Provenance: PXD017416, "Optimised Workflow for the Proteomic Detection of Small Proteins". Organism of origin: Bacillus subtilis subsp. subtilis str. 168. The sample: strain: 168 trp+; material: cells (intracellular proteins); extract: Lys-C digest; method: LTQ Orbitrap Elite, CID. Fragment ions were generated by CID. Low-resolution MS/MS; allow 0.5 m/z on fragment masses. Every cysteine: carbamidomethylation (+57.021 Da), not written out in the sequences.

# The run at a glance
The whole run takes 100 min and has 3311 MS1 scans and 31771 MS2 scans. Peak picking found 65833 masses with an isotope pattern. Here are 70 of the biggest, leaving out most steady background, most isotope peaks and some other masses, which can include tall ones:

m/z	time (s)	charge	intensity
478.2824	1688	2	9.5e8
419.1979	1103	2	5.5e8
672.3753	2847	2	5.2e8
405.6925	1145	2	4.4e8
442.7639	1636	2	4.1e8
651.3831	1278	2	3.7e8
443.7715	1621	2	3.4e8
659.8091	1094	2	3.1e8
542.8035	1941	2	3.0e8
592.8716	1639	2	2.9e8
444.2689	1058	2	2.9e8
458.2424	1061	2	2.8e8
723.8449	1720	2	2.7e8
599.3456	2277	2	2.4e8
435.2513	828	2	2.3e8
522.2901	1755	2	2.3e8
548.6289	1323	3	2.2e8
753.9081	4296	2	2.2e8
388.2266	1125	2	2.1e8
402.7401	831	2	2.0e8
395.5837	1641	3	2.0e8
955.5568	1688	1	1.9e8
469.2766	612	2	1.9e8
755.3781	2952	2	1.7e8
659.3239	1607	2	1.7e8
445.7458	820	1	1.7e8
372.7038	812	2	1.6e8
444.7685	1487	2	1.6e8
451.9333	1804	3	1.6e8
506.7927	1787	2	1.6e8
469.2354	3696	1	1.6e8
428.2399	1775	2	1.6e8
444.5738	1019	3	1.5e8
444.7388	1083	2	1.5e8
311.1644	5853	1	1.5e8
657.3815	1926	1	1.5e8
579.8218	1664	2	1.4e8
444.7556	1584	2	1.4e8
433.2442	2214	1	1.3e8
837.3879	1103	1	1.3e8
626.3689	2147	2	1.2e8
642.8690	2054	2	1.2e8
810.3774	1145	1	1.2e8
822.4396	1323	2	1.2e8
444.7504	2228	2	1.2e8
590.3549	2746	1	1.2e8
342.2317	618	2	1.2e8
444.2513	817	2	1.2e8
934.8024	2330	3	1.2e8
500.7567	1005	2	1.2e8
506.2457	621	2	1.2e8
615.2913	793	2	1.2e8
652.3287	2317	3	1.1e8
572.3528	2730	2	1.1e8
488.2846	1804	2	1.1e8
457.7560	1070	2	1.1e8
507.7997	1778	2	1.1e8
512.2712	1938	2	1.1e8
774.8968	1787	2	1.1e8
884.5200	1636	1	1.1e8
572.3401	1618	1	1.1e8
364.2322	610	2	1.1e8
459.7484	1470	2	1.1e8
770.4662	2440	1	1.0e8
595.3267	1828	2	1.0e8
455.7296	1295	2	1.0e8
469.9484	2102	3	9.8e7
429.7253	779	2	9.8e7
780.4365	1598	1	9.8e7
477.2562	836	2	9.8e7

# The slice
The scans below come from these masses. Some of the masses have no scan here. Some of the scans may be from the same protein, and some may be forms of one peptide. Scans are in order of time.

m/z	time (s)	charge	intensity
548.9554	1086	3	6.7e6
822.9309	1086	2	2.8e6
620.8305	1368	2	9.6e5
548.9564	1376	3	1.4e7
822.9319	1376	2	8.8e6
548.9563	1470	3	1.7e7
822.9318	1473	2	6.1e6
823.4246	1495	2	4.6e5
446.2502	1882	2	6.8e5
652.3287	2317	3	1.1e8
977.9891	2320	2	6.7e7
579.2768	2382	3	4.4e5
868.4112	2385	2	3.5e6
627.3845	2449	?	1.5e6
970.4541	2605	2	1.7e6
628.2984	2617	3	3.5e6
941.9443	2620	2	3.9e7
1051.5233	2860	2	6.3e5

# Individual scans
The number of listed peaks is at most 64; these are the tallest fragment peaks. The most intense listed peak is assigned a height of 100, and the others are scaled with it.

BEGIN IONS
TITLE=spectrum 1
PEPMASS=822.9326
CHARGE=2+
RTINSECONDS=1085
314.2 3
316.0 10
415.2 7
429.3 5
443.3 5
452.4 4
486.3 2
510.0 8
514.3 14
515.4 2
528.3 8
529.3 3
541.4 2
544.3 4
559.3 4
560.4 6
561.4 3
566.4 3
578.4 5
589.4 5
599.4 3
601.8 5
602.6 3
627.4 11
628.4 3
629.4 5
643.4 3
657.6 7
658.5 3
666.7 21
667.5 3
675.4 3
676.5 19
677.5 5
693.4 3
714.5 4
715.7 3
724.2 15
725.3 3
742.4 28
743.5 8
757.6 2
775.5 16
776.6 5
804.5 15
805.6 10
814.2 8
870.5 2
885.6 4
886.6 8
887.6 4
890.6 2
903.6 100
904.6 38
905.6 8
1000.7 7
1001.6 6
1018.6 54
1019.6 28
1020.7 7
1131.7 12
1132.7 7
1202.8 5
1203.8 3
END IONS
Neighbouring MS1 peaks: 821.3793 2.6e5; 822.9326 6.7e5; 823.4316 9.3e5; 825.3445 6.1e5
Peak labels: 314.2 (b3), 415.2 (a4), 443.3 (b4), 452.4 (y8 2+), 486.3 (a5), 510.0 (y9 2+), 514.3 (b5), 515.4 (b5 isotope), 566.4 (y10 2+), 589.4 (y5), 599.4 (a6), 627.4 (b6), 628.4 (b6 isotope), 666.7 (y12 2+), 676.5 (y6), 677.5 (y6 isotope), 724.2 (y13 2+), 742.4 (b7), 743.5 (b7 isotope), 757.6 (y7-H2O), 775.5 (y7), 776.6 (y7 isotope), 814.2 (precursor-H2O 2+), 870.5 (b8), 885.6 (y8-H2O), 886.6 (y8-NH3), 887.6 (y8-NH3 isotope), 903.6 (y8), 904.6 (y8 isotope), 1000.7 (y9-H2O), 1018.6 (y9), 1019.6 (y9 isotope), 1131.7 (y10), 1132.7 (y10 isotope), 1202.8 (y11), 1203.8 (y11 isotope)
Match: VVDEAIN(deam)QVSSQRAK, probability 99%
From: Flagellin (hag, P02968)

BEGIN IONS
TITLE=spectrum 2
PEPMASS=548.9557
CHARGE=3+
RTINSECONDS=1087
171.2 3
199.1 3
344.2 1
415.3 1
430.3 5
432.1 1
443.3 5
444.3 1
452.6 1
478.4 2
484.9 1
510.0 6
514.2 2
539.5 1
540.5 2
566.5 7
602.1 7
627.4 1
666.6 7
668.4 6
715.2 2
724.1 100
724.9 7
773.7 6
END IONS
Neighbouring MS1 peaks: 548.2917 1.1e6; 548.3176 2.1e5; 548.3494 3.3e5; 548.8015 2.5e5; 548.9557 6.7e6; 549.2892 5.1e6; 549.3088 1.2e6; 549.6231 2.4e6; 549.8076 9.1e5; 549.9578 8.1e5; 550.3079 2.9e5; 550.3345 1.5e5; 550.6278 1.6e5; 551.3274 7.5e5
Peak labels: 171.2 (a2), 199.1 (b2), 443.3 (b4), 444.3 (b4 isotope), 510.0 (y9 2+), 566.5 (y10 2+), 602.1 (y11 2+), 666.6 (y12 2+), 724.1 (y13 2+), 773.7 (y14 2+)
Match: VVDEAINQVSSQ(deam)RAK, probability 40%; VVDEAIN(deam)QVSSQRAK, probability 25%; VVDEAINQ(deam)VSSQRAK, probability 25%
Same sequence; the site is what is uncertain.
From: Flagellin (hag, P02968)

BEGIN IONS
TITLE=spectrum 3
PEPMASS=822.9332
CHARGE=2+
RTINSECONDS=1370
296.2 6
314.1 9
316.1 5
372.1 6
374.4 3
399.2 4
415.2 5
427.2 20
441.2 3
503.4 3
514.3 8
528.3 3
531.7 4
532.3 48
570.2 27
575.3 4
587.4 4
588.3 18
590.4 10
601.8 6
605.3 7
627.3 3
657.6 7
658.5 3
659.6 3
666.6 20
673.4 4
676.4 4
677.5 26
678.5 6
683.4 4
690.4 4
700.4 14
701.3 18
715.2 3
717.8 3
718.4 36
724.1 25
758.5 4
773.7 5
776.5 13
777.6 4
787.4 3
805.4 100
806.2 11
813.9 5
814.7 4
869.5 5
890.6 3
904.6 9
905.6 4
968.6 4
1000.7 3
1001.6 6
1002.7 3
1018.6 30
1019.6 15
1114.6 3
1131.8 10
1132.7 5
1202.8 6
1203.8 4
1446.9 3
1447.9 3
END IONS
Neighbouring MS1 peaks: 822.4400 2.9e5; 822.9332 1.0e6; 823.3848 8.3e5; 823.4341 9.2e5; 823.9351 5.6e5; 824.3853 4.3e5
The same precursor as scan 1, but 5 min later. A modification may sit on another residue here, which would move the fragments between the two sites. The peaks in common include that scan's b3, b5, b6, y9, y10, y11, y12 2+ and y13 2+.
Peak labels: 296.2 (b3-H2O), 314.1 (b3), 374.4 (y3), 415.2 (a4), 503.4 (y4), 514.3 (b5), 590.4 (y5), 627.3 (b6), 666.6 (y12 2+), 677.5 (y6), 678.5 (y6 isotope), 724.1 (y13 2+), 758.5 (y7-H2O), 776.5 (y7), 777.6 (y7 isotope), 869.5 (b8), 904.6 (y8), 905.6 (y8 isotope), 968.6 (b9), 1000.7 (y9-H2O), 1001.6 (y9-NH3), 1002.7 (y9-NH3 isotope), 1018.6 (y9), 1019.6 (y9 isotope), 1131.8 (y10), 1132.7 (y10 isotope), 1202.8 (y11), 1203.8 (y11 isotope), 1446.9 (y13), 1447.9 (y13 isotope)
Match: VVDEAINQVSSQ(deam)RAK, probability 95%
From: Flagellin (hag, P02968)

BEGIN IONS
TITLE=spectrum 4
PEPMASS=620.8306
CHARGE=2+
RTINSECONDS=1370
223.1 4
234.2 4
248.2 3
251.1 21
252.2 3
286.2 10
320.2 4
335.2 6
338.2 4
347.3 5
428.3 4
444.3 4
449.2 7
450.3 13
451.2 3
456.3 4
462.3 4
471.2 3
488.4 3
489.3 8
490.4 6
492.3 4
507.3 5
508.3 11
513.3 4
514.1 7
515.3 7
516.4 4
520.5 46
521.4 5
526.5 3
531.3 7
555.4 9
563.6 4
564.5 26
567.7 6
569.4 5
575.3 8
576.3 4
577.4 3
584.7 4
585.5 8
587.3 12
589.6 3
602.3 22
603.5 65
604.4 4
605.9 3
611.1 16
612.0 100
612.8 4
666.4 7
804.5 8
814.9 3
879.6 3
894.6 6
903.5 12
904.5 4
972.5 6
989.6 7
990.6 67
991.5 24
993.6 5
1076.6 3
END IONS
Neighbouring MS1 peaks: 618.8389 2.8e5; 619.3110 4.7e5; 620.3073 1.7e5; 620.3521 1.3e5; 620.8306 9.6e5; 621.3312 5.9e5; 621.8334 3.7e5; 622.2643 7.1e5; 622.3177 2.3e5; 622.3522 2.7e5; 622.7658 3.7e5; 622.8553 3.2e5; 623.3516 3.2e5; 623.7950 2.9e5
Peak labels: 223.1 (a2), 248.2 (y2), 251.1 (b2), 320.2 (b3-H2O), 338.2 (b3), 347.3 (y3), 444.3 (y4-H2O), 462.3 (y4), 555.4 (y10-H2O 2+), 564.5 (y10 2+), 575.3 (y5), 576.3 (y5 isotope), 612.0 (precursor-H2O 2+), 666.4 (b6), 804.5 (y7), 894.6 (b8), 903.5 (y8), 904.5 (y8 isotope), 972.5 (y9-H2O), 990.6 (y9), 991.5 (y9 isotope), 993.6 (b9), 1076.6 (b10-H2O)
Match: LHSVNDLDVTK, probability 99%
From: Flagellin (hag, P02968)

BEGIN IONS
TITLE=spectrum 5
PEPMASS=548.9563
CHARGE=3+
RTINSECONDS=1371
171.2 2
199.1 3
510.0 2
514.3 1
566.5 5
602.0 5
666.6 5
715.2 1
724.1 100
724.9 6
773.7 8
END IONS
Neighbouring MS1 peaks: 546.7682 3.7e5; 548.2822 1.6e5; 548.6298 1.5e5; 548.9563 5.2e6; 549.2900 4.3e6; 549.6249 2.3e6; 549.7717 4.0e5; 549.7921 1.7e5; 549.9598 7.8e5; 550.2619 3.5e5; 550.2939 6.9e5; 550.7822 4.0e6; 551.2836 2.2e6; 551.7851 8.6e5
Peak labels: 171.2 (a2), 199.1 (b2), 514.3 (b5), 566.5 (y10 2+), 602.0 (y11 2+), 666.6 (y12 2+), 724.1 (y13 2+), 773.7 (y14 2+)
Match: VVDEAIN(deam)QVSSQRAK, probability 35%; VVDEAINQVSSQ(deam)RAK, probability 25%; VVDEAINQ(deam)VSSQRAK, probability 25%
Same sequence; the site is what is uncertain.
From: Flagellin (hag, P02968)

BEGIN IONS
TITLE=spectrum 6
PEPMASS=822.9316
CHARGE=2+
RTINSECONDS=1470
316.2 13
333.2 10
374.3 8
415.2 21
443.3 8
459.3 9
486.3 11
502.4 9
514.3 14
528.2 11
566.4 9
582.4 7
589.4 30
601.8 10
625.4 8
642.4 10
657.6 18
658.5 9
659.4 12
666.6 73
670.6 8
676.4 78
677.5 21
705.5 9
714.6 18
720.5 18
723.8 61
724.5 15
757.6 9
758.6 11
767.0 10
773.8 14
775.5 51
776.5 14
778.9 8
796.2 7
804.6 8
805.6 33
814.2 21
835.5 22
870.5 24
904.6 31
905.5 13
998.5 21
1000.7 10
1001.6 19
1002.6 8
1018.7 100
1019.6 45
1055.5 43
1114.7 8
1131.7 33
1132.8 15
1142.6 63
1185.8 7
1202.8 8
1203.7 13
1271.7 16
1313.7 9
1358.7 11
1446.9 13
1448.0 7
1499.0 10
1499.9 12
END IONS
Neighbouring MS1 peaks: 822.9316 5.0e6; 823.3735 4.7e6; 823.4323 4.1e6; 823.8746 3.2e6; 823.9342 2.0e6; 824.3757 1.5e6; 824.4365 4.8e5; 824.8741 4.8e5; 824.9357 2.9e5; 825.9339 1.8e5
Same precursor as scan 1, but 6 min later. A modification may sit on another residue here, which would move the fragments between the two sites. Shared peaks include that scan's y6, y7, y9, y10, y10 2+, y11, y12 2+ and y13 2+.
Peak labels: 374.3 (y3), 443.3 (b4), 486.3 (a5), 502.4 (y4), 514.3 (b5), 566.4 (y10 2+), 589.4 (y5), 601.8 (y11 2+), 657.6 (y12-H2O 2+), 659.4 (y6-NH3), 666.6 (y12 2+), 676.4 (y6), 677.5 (y6 isotope), 714.6 (b13 2+), 723.8 (y13 2+), 773.8 (y14 2+), 775.5 (y7), 776.5 (y7 isotope), 814.2 (precursor-H2O 2+), 870.5 (b8), 904.6 (y8), 905.5 (y8 isotope), 1001.6 (y9-NH3), 1002.6 (y9-NH3 isotope), 1018.7 (y9), 1019.6 (y9 isotope), 1131.7 (y10), 1132.8 (y10 isotope), 1185.8 (y11-NH3), 1202.8 (y11), 1271.7 (b12), 1313.7 (y12-H2O), 1446.9 (y13), 1448.0 (y13 isotope)
Match: VVDEAINQ(deam)VSSQRAK, probability 98%
From: Flagellin (hag, P02968)

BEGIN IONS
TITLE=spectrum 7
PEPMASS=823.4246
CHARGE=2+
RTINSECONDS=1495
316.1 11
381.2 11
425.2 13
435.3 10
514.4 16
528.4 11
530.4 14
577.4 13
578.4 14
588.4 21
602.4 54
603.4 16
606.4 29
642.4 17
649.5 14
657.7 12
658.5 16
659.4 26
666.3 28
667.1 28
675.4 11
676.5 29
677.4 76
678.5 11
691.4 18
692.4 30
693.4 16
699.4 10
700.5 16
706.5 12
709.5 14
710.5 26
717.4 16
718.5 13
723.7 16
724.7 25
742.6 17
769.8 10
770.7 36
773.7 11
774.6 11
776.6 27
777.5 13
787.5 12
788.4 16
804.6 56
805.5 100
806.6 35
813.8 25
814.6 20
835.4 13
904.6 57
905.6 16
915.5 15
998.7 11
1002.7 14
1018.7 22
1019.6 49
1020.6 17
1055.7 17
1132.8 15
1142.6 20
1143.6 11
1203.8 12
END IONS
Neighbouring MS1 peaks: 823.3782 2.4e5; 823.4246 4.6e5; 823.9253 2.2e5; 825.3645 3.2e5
Relative to scan 3, the neutral mass is about 0.98 Da heavier. Recurring here: scan 3's b5, y6, y7 and y8.
Peak labels: 425.2 (b4-H2O), 514.4 (b5), 602.4 (y11 2+), 659.4 (y6-H2O), 677.4 (y6), 678.5 (y6 isotope), 742.6 (b7), 776.6 (y7), 777.5 (y7 isotope), 904.6 (y8), 905.6 (y8 isotope), 1019.6 (y9), 1020.6 (y9 isotope), 1132.8 (y10), 1203.8 (y11)
Match: VVDEAIN(deam)QVSSQ(deam)RAK, probability 80%; VVDEAINQ(deam)VSSQ(deam)RAK, probability 10%
Same sequence; the site is what is uncertain.
From: Flagellin (hag, P02968)

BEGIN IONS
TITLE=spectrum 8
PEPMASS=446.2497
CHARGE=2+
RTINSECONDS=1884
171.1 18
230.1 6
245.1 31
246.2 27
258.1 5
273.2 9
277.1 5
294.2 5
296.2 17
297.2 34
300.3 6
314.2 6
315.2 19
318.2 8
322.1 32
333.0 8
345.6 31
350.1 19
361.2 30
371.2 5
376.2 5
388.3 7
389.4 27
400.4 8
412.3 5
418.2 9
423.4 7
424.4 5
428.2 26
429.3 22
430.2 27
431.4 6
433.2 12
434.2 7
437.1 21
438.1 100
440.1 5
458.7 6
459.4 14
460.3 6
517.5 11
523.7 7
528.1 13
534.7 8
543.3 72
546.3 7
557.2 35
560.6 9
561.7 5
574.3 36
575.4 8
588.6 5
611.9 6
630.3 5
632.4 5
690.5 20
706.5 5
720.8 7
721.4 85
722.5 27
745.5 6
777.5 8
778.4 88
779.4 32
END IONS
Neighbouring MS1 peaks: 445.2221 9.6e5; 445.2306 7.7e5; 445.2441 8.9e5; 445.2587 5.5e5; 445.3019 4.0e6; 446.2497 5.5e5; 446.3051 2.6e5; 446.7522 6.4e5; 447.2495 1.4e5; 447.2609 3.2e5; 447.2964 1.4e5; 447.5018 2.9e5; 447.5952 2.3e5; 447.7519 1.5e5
Peak labels: 171.1 (b2), 230.1 (y4 2+), 300.3 (b3-H2O), 318.2 (b3), 361.2 (y6 2+), 371.2 (y3-NH3), 388.3 (y3), 433.2 (b4), 459.4 (y4), 574.3 (y5), 575.4 (y5 isotope), 632.4 (b6), 721.4 (y6), 722.5 (y6 isotope), 745.5 (b7), 778.4 (y7), 779.4 (y7 isotope)
Match: IGFDAQLK, probability 99%
From: Flagellin (hag, P02968)

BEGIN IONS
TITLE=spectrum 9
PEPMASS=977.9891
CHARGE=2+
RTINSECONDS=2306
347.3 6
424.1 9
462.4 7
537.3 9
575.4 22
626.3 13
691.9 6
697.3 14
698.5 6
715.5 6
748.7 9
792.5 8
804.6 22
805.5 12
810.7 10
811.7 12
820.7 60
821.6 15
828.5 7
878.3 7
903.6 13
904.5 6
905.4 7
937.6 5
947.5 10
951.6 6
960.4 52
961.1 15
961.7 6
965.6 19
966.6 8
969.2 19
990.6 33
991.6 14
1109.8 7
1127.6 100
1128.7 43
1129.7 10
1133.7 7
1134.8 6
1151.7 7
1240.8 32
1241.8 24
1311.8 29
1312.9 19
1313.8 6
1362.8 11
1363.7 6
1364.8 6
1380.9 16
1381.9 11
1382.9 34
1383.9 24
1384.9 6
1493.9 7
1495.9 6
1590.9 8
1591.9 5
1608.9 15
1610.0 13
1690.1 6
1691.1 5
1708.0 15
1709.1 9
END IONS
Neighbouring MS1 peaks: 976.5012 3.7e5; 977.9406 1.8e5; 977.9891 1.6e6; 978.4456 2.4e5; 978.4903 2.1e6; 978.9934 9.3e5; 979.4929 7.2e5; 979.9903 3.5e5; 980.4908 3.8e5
Compared with scan 4, the neutral mass is about 714.32 Da heavier. The peaks in common include scan 4's y3, y4, y5, y7, y8 and y9. Moved by the same mass: that scan's b2 to 965.6 (b10 here), b6 to 1380.9 (b14 here), b8 to 1608.9 (b16 here), b9 to 1708.0 (b17 here).
Peak labels: 347.3 (y3), 462.4 (y4), 575.4 (y5), 626.3 (b7-H2O), 691.9 (y13 2+), 697.3 (b8-H2O), 715.5 (b8), 748.7 (y14 2+), 804.6 (y7), 805.5 (y7 isotope), 811.7 (y16-H2O 2+), 820.7 (y16 2+), 828.5 (b9), 878.3 (y17 2+), 903.6 (y8), 904.5 (y8 isotope), 937.6 (a10), 947.5 (b10-H2O), 965.6 (b10), 966.6 (b10 isotope), 969.2 (precursor-H2O 2+), 990.6 (y9), 991.6 (y9 isotope), 1109.8 (y10-H2O), 1127.6 (y10), 1128.7 (y10 isotope), 1133.7 (b12-H2O), 1134.8 (b12-H2O isotope), 1151.7 (b12), 1240.8 (y11), 1241.8 (y11 isotope), 1311.8 (y12), 1312.9 (y12 isotope), 1362.8 (b14-H2O), 1364.8 (y13-H2O), 1380.9 (b14), 1381.9 (b14 isotope), 1382.9 (y13), 1383.9 (y13 isotope), 1493.9 (b15), 1495.9 (y14), 1590.9 (b16-H2O), 1608.9 (b16), 1610.0 (b16 isotope), 1708.0 (b17), 1709.1 (b17 isotope)
Match: EADGSIAALHSVNDLDVTK, probability 99%
From: Flagellin (hag, P02968)

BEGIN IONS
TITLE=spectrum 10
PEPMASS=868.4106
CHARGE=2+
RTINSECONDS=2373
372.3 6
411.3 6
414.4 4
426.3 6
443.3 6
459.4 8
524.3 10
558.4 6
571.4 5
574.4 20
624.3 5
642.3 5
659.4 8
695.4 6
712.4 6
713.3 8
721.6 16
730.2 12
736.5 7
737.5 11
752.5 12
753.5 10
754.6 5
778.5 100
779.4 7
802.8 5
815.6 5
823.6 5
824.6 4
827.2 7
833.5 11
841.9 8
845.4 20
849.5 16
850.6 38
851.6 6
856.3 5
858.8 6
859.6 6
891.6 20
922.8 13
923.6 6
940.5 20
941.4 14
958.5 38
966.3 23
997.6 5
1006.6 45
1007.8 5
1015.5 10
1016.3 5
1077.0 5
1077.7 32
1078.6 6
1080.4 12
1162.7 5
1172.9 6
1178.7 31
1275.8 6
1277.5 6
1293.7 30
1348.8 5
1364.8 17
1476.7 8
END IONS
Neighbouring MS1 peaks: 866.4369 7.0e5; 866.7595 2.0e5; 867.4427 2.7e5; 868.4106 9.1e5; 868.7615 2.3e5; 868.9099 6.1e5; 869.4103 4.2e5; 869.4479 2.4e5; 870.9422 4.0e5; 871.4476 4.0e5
Compared with scan 8, the neutral mass is about 844.32 Da heavier. Recurring here: scan 8's y4, y5, y6 and y7. Moved by the same mass: that scan's b2 to 1015.5 (b11 here), b3 to 1162.7 (b12 here), b4 to 1277.5 (b13 here), b6 to 1476.7 (b15 here).
Peak labels: 372.3 (b4), 426.3 (b5-NH3), 443.3 (b5), 459.4 (y4), 558.4 (b6), 574.4 (y5), 642.3 (b7-NH3), 659.4 (b7), 712.4 (b8-H2O), 713.3 (b8-NH3), 721.6 (y6), 778.5 (y7), 779.4 (y7 isotope), 845.4 (b9), 891.6 (y8), 940.5 (b10-H2O), 941.4 (b10-H2O isotope), 958.5 (b10), 997.6 (b11-H2O), 1006.6 (y9), 1007.8 (y9 isotope), 1015.5 (b11), 1077.7 (y10), 1078.6 (y10 isotope), 1162.7 (b12), 1178.7 (y11), 1275.8 (y12-H2O), 1277.5 (b13), 1293.7 (y12), 1364.8 (y13), 1476.7 (b15)
Match: ADNAADTADIGFDAQLK, probability 99%
From: Flagellin (hag, P02968)

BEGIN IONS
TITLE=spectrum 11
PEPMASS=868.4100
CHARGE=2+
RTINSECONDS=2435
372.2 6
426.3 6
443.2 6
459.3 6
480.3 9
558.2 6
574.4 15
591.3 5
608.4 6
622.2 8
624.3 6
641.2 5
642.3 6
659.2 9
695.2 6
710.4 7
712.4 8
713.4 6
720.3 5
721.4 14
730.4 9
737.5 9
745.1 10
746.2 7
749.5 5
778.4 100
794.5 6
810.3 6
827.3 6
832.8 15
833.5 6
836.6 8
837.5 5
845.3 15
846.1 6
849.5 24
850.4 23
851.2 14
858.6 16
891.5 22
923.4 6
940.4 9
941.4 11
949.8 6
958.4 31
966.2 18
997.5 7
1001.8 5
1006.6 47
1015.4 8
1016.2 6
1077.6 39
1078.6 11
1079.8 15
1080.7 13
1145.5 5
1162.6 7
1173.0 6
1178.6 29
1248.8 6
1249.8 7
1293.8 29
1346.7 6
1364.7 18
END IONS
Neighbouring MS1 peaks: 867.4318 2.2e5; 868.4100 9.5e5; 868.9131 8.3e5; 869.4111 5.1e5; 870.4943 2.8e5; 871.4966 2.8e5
The same precursor as scan 10. Shared peaks include that scan's y6, y7, y8, y9, y10, y11, y12 and y13.
Peak labels: 372.2 (b4), 426.3 (b5-NH3), 443.2 (b5), 459.3 (y4), 558.2 (b6), 574.4 (y5), 641.2 (b7-H2O), 642.3 (b7-NH3), 659.2 (b7), 712.4 (b8-H2O), 721.4 (y6), 730.4 (b8), 778.4 (y7), 827.3 (b9-H2O), 832.8 (y16 2+), 845.3 (b9), 891.5 (y8), 940.4 (b10-H2O), 941.4 (b10-NH3), 958.4 (b10), 997.5 (b11-H2O), 1006.6 (y9), 1015.4 (b11), 1016.2 (b11 isotope), 1077.6 (y10), 1078.6 (y10 isotope), 1145.5 (b12-NH3), 1162.6 (b12), 1178.6 (y11), 1293.8 (y12), 1346.7 (y13-H2O), 1364.7 (y13)
Match: ADNAADTADIGFDAQLK, probability 99%
From: Flagellin (hag, P02968)

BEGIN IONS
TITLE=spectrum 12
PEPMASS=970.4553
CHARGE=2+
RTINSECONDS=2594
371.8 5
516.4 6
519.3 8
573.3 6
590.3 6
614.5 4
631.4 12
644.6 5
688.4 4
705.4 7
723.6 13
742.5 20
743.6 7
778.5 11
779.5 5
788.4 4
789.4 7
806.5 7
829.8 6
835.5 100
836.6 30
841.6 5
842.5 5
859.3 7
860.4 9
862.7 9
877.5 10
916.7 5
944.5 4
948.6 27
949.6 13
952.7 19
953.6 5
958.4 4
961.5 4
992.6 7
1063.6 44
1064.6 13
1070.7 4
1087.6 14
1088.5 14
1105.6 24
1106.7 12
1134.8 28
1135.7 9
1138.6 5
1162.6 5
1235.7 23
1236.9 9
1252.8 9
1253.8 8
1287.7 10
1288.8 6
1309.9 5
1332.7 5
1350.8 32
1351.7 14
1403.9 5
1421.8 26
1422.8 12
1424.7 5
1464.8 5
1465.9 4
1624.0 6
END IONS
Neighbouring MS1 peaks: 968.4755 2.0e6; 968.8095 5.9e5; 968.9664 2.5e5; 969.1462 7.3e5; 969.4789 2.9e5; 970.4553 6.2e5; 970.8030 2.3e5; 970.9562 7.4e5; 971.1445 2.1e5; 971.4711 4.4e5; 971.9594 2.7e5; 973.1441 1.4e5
Peak labels: none made
Match: no peptide assigned

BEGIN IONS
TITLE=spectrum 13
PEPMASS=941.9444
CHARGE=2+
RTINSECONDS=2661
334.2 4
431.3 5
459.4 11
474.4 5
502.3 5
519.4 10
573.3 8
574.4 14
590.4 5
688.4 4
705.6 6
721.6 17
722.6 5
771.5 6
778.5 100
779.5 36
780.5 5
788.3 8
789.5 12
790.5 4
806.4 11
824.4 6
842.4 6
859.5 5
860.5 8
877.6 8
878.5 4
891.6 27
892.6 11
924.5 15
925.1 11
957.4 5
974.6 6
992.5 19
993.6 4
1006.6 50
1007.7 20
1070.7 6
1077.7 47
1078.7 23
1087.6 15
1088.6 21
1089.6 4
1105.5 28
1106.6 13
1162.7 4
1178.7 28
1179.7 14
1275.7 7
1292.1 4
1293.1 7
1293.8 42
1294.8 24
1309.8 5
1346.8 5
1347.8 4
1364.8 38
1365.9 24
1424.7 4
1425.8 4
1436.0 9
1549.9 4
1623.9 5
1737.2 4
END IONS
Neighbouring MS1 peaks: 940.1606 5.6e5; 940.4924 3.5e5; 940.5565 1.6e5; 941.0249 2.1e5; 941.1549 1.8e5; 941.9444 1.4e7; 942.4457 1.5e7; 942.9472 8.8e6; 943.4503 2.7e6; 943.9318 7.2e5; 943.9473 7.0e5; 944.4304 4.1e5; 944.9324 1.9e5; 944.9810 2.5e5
Relative to scan 10, this peptide measures about 147.07 Da heavier. Recurring here: that scan's y6, y7, y8, y9, y10, y11, y12 and y13. Shifted by that mass: scan 10's b4 to 519.4 (b5 here), b5 to 590.4 (b6 here), b6 to 705.6 (b7 here), b7 to 806.4 (b8 here), b9 to 992.5 (b10 here).
Peak labels: 334.2 (b3), 431.3 (b4-NH3), 459.4 (y4), 502.3 (b5-NH3), 519.4 (b5), 573.3 (b6-NH3), 574.4 (y5), 590.4 (b6), 688.4 (b7-NH3), 705.6 (b7), 721.6 (y6), 722.6 (y6 isotope), 778.5 (y7), 779.5 (y7 isotope), 788.3 (b8-H2O), 789.5 (b8-NH3), 790.5 (b8-NH3 isotope), 806.4 (b8), 860.5 (b9-NH3), 877.6 (b9), 878.5 (b9 isotope), 891.6 (y8), 892.6 (y8 isotope), 974.6 (b10-H2O), 992.5 (b10), 993.6 (b10 isotope), 1006.6 (y9), 1007.7 (y9 isotope), 1077.7 (y10), 1078.7 (y10 isotope), 1087.6 (b11-H2O), 1088.6 (b11-NH3), 1089.6 (b11-NH3 isotope), 1105.5 (b11), 1106.6 (b11 isotope), 1162.7 (b12), 1178.7 (y11), 1179.7 (y11 isotope), 1275.7 (y12-H2O), 1293.8 (y12), 1294.8 (y12 isotope), 1309.8 (b13), 1346.8 (y13-H2O), 1364.8 (y13), 1365.9 (y13 isotope), 1424.7 (b14), 1425.8 (b14 isotope), 1436.0 (y14), 1549.9 (y15), 1623.9 (b16)
Match: FADNAADTADIGFDAQLK, probability 99%
From: Flagellin (hag, P02968)

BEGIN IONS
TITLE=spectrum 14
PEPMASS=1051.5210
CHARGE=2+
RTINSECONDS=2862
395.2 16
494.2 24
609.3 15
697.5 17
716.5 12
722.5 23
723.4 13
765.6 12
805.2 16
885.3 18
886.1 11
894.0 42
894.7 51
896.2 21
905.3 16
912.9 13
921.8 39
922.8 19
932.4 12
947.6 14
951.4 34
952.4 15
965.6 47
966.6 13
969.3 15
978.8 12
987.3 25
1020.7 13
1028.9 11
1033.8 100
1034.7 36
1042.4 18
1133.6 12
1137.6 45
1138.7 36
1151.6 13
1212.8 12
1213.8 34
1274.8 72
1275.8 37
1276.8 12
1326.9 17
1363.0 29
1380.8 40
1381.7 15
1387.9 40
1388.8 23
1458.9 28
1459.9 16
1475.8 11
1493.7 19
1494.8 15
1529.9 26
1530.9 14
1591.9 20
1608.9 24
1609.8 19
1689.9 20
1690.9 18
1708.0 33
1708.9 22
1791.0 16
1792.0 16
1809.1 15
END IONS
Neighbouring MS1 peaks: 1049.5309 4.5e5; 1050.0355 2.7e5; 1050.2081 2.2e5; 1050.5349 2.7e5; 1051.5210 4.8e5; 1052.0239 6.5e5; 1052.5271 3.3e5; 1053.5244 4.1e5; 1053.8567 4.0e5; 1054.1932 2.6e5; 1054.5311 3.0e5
Relative to scan 9, the neutral mass is about 147.06 Da heavier. Recurring here: that scan's b10, b12, b14, b15, b16 and b17. Shifted by that mass: that scan's y4 to 609.3 (y5 here), y5 to 722.5 (y6 here), y9 to 1137.6 (y10 here), y10 to 1274.8 (y11 here), y11 to 1387.9 (y12 here).
Peak labels: 395.2 (y3), 609.3 (y5), 697.5 (b8-H2O), 722.5 (y6), 723.4 (y6 isotope), 765.6 (y14 2+), 805.2 (b16 2+), 894.0 (y17 2+), 905.3 (b18 2+), 947.6 (b10-H2O), 951.4 (y8 or y18 2+), 965.6 (b10), 966.6 (b10 isotope), 969.3 (b19 2+), 987.3 (y19 2+), 1042.4 (precursor-H2O 2+), 1137.6 (y10), 1138.7 (y10 isotope), 1151.6 (b12), 1274.8 (y11), 1275.8 (y11 isotope), 1380.8 (b14), 1381.7 (b14 isotope), 1387.9 (y12), 1388.8 (y12 isotope), 1458.9 (y13), 1459.9 (y13 isotope), 1475.8 (b15-H2O), 1493.7 (b15), 1494.8 (b15 isotope), 1529.9 (y14), 1530.9 (y14 isotope), 1591.9 (b16-NH3), 1608.9 (b16), 1609.8 (b16 isotope), 1689.9 (b17-H2O), 1708.0 (b17), 1708.9 (b17 isotope), 1791.0 (b18-H2O), 1809.1 (b18)
Match: EADGSIAALHSVNDLDVTKF, probability 99%
From: Flagellin (hag, P02968)

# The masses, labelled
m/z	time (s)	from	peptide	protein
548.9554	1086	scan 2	VVDEAINQVSSQ(deam)RAK (site uncertain)	hag
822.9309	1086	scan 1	VVDEAIN(deam)QVSSQRAK	hag
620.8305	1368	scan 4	LHSVNDLDVTK	hag
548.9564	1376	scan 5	VVDEAIN(deam)QVSSQRAK (site uncertain)	hag
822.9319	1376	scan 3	VVDEAINQVSSQ(deam)RAK	hag
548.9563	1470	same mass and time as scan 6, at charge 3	VVDEAINQ(deam)VSSQRAK	hag
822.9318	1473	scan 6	VVDEAINQ(deam)VSSQRAK	hag
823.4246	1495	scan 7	VVDEAIN(deam)QVSSQ(deam)RAK (site uncertain)	hag
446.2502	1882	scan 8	IGFDAQLK	hag
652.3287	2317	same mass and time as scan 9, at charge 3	EADGSIAALHSVNDLDVTK	hag
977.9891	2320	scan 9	EADGSIAALHSVNDLDVTK	hag
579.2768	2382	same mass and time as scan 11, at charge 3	ADNAADTADIGFDAQLK	hag
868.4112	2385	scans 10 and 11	ADNAADTADIGFDAQLK	hag
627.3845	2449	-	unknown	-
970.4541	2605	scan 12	unknown	-
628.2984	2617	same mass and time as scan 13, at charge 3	FADNAADTADIGFDAQLK	hag
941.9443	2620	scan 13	FADNAADTADIGFDAQLK	hag
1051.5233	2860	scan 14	EADGSIAALHSVNDLDVTKF	hag

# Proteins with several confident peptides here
- Scans 1, 2, 3, 4, 5, 6, 7, 8, 9, 10, 11, 13 and 14: 7 peptides of Flagellin (hag, P02968). These scans cover residues 183-234 of its 304 residues.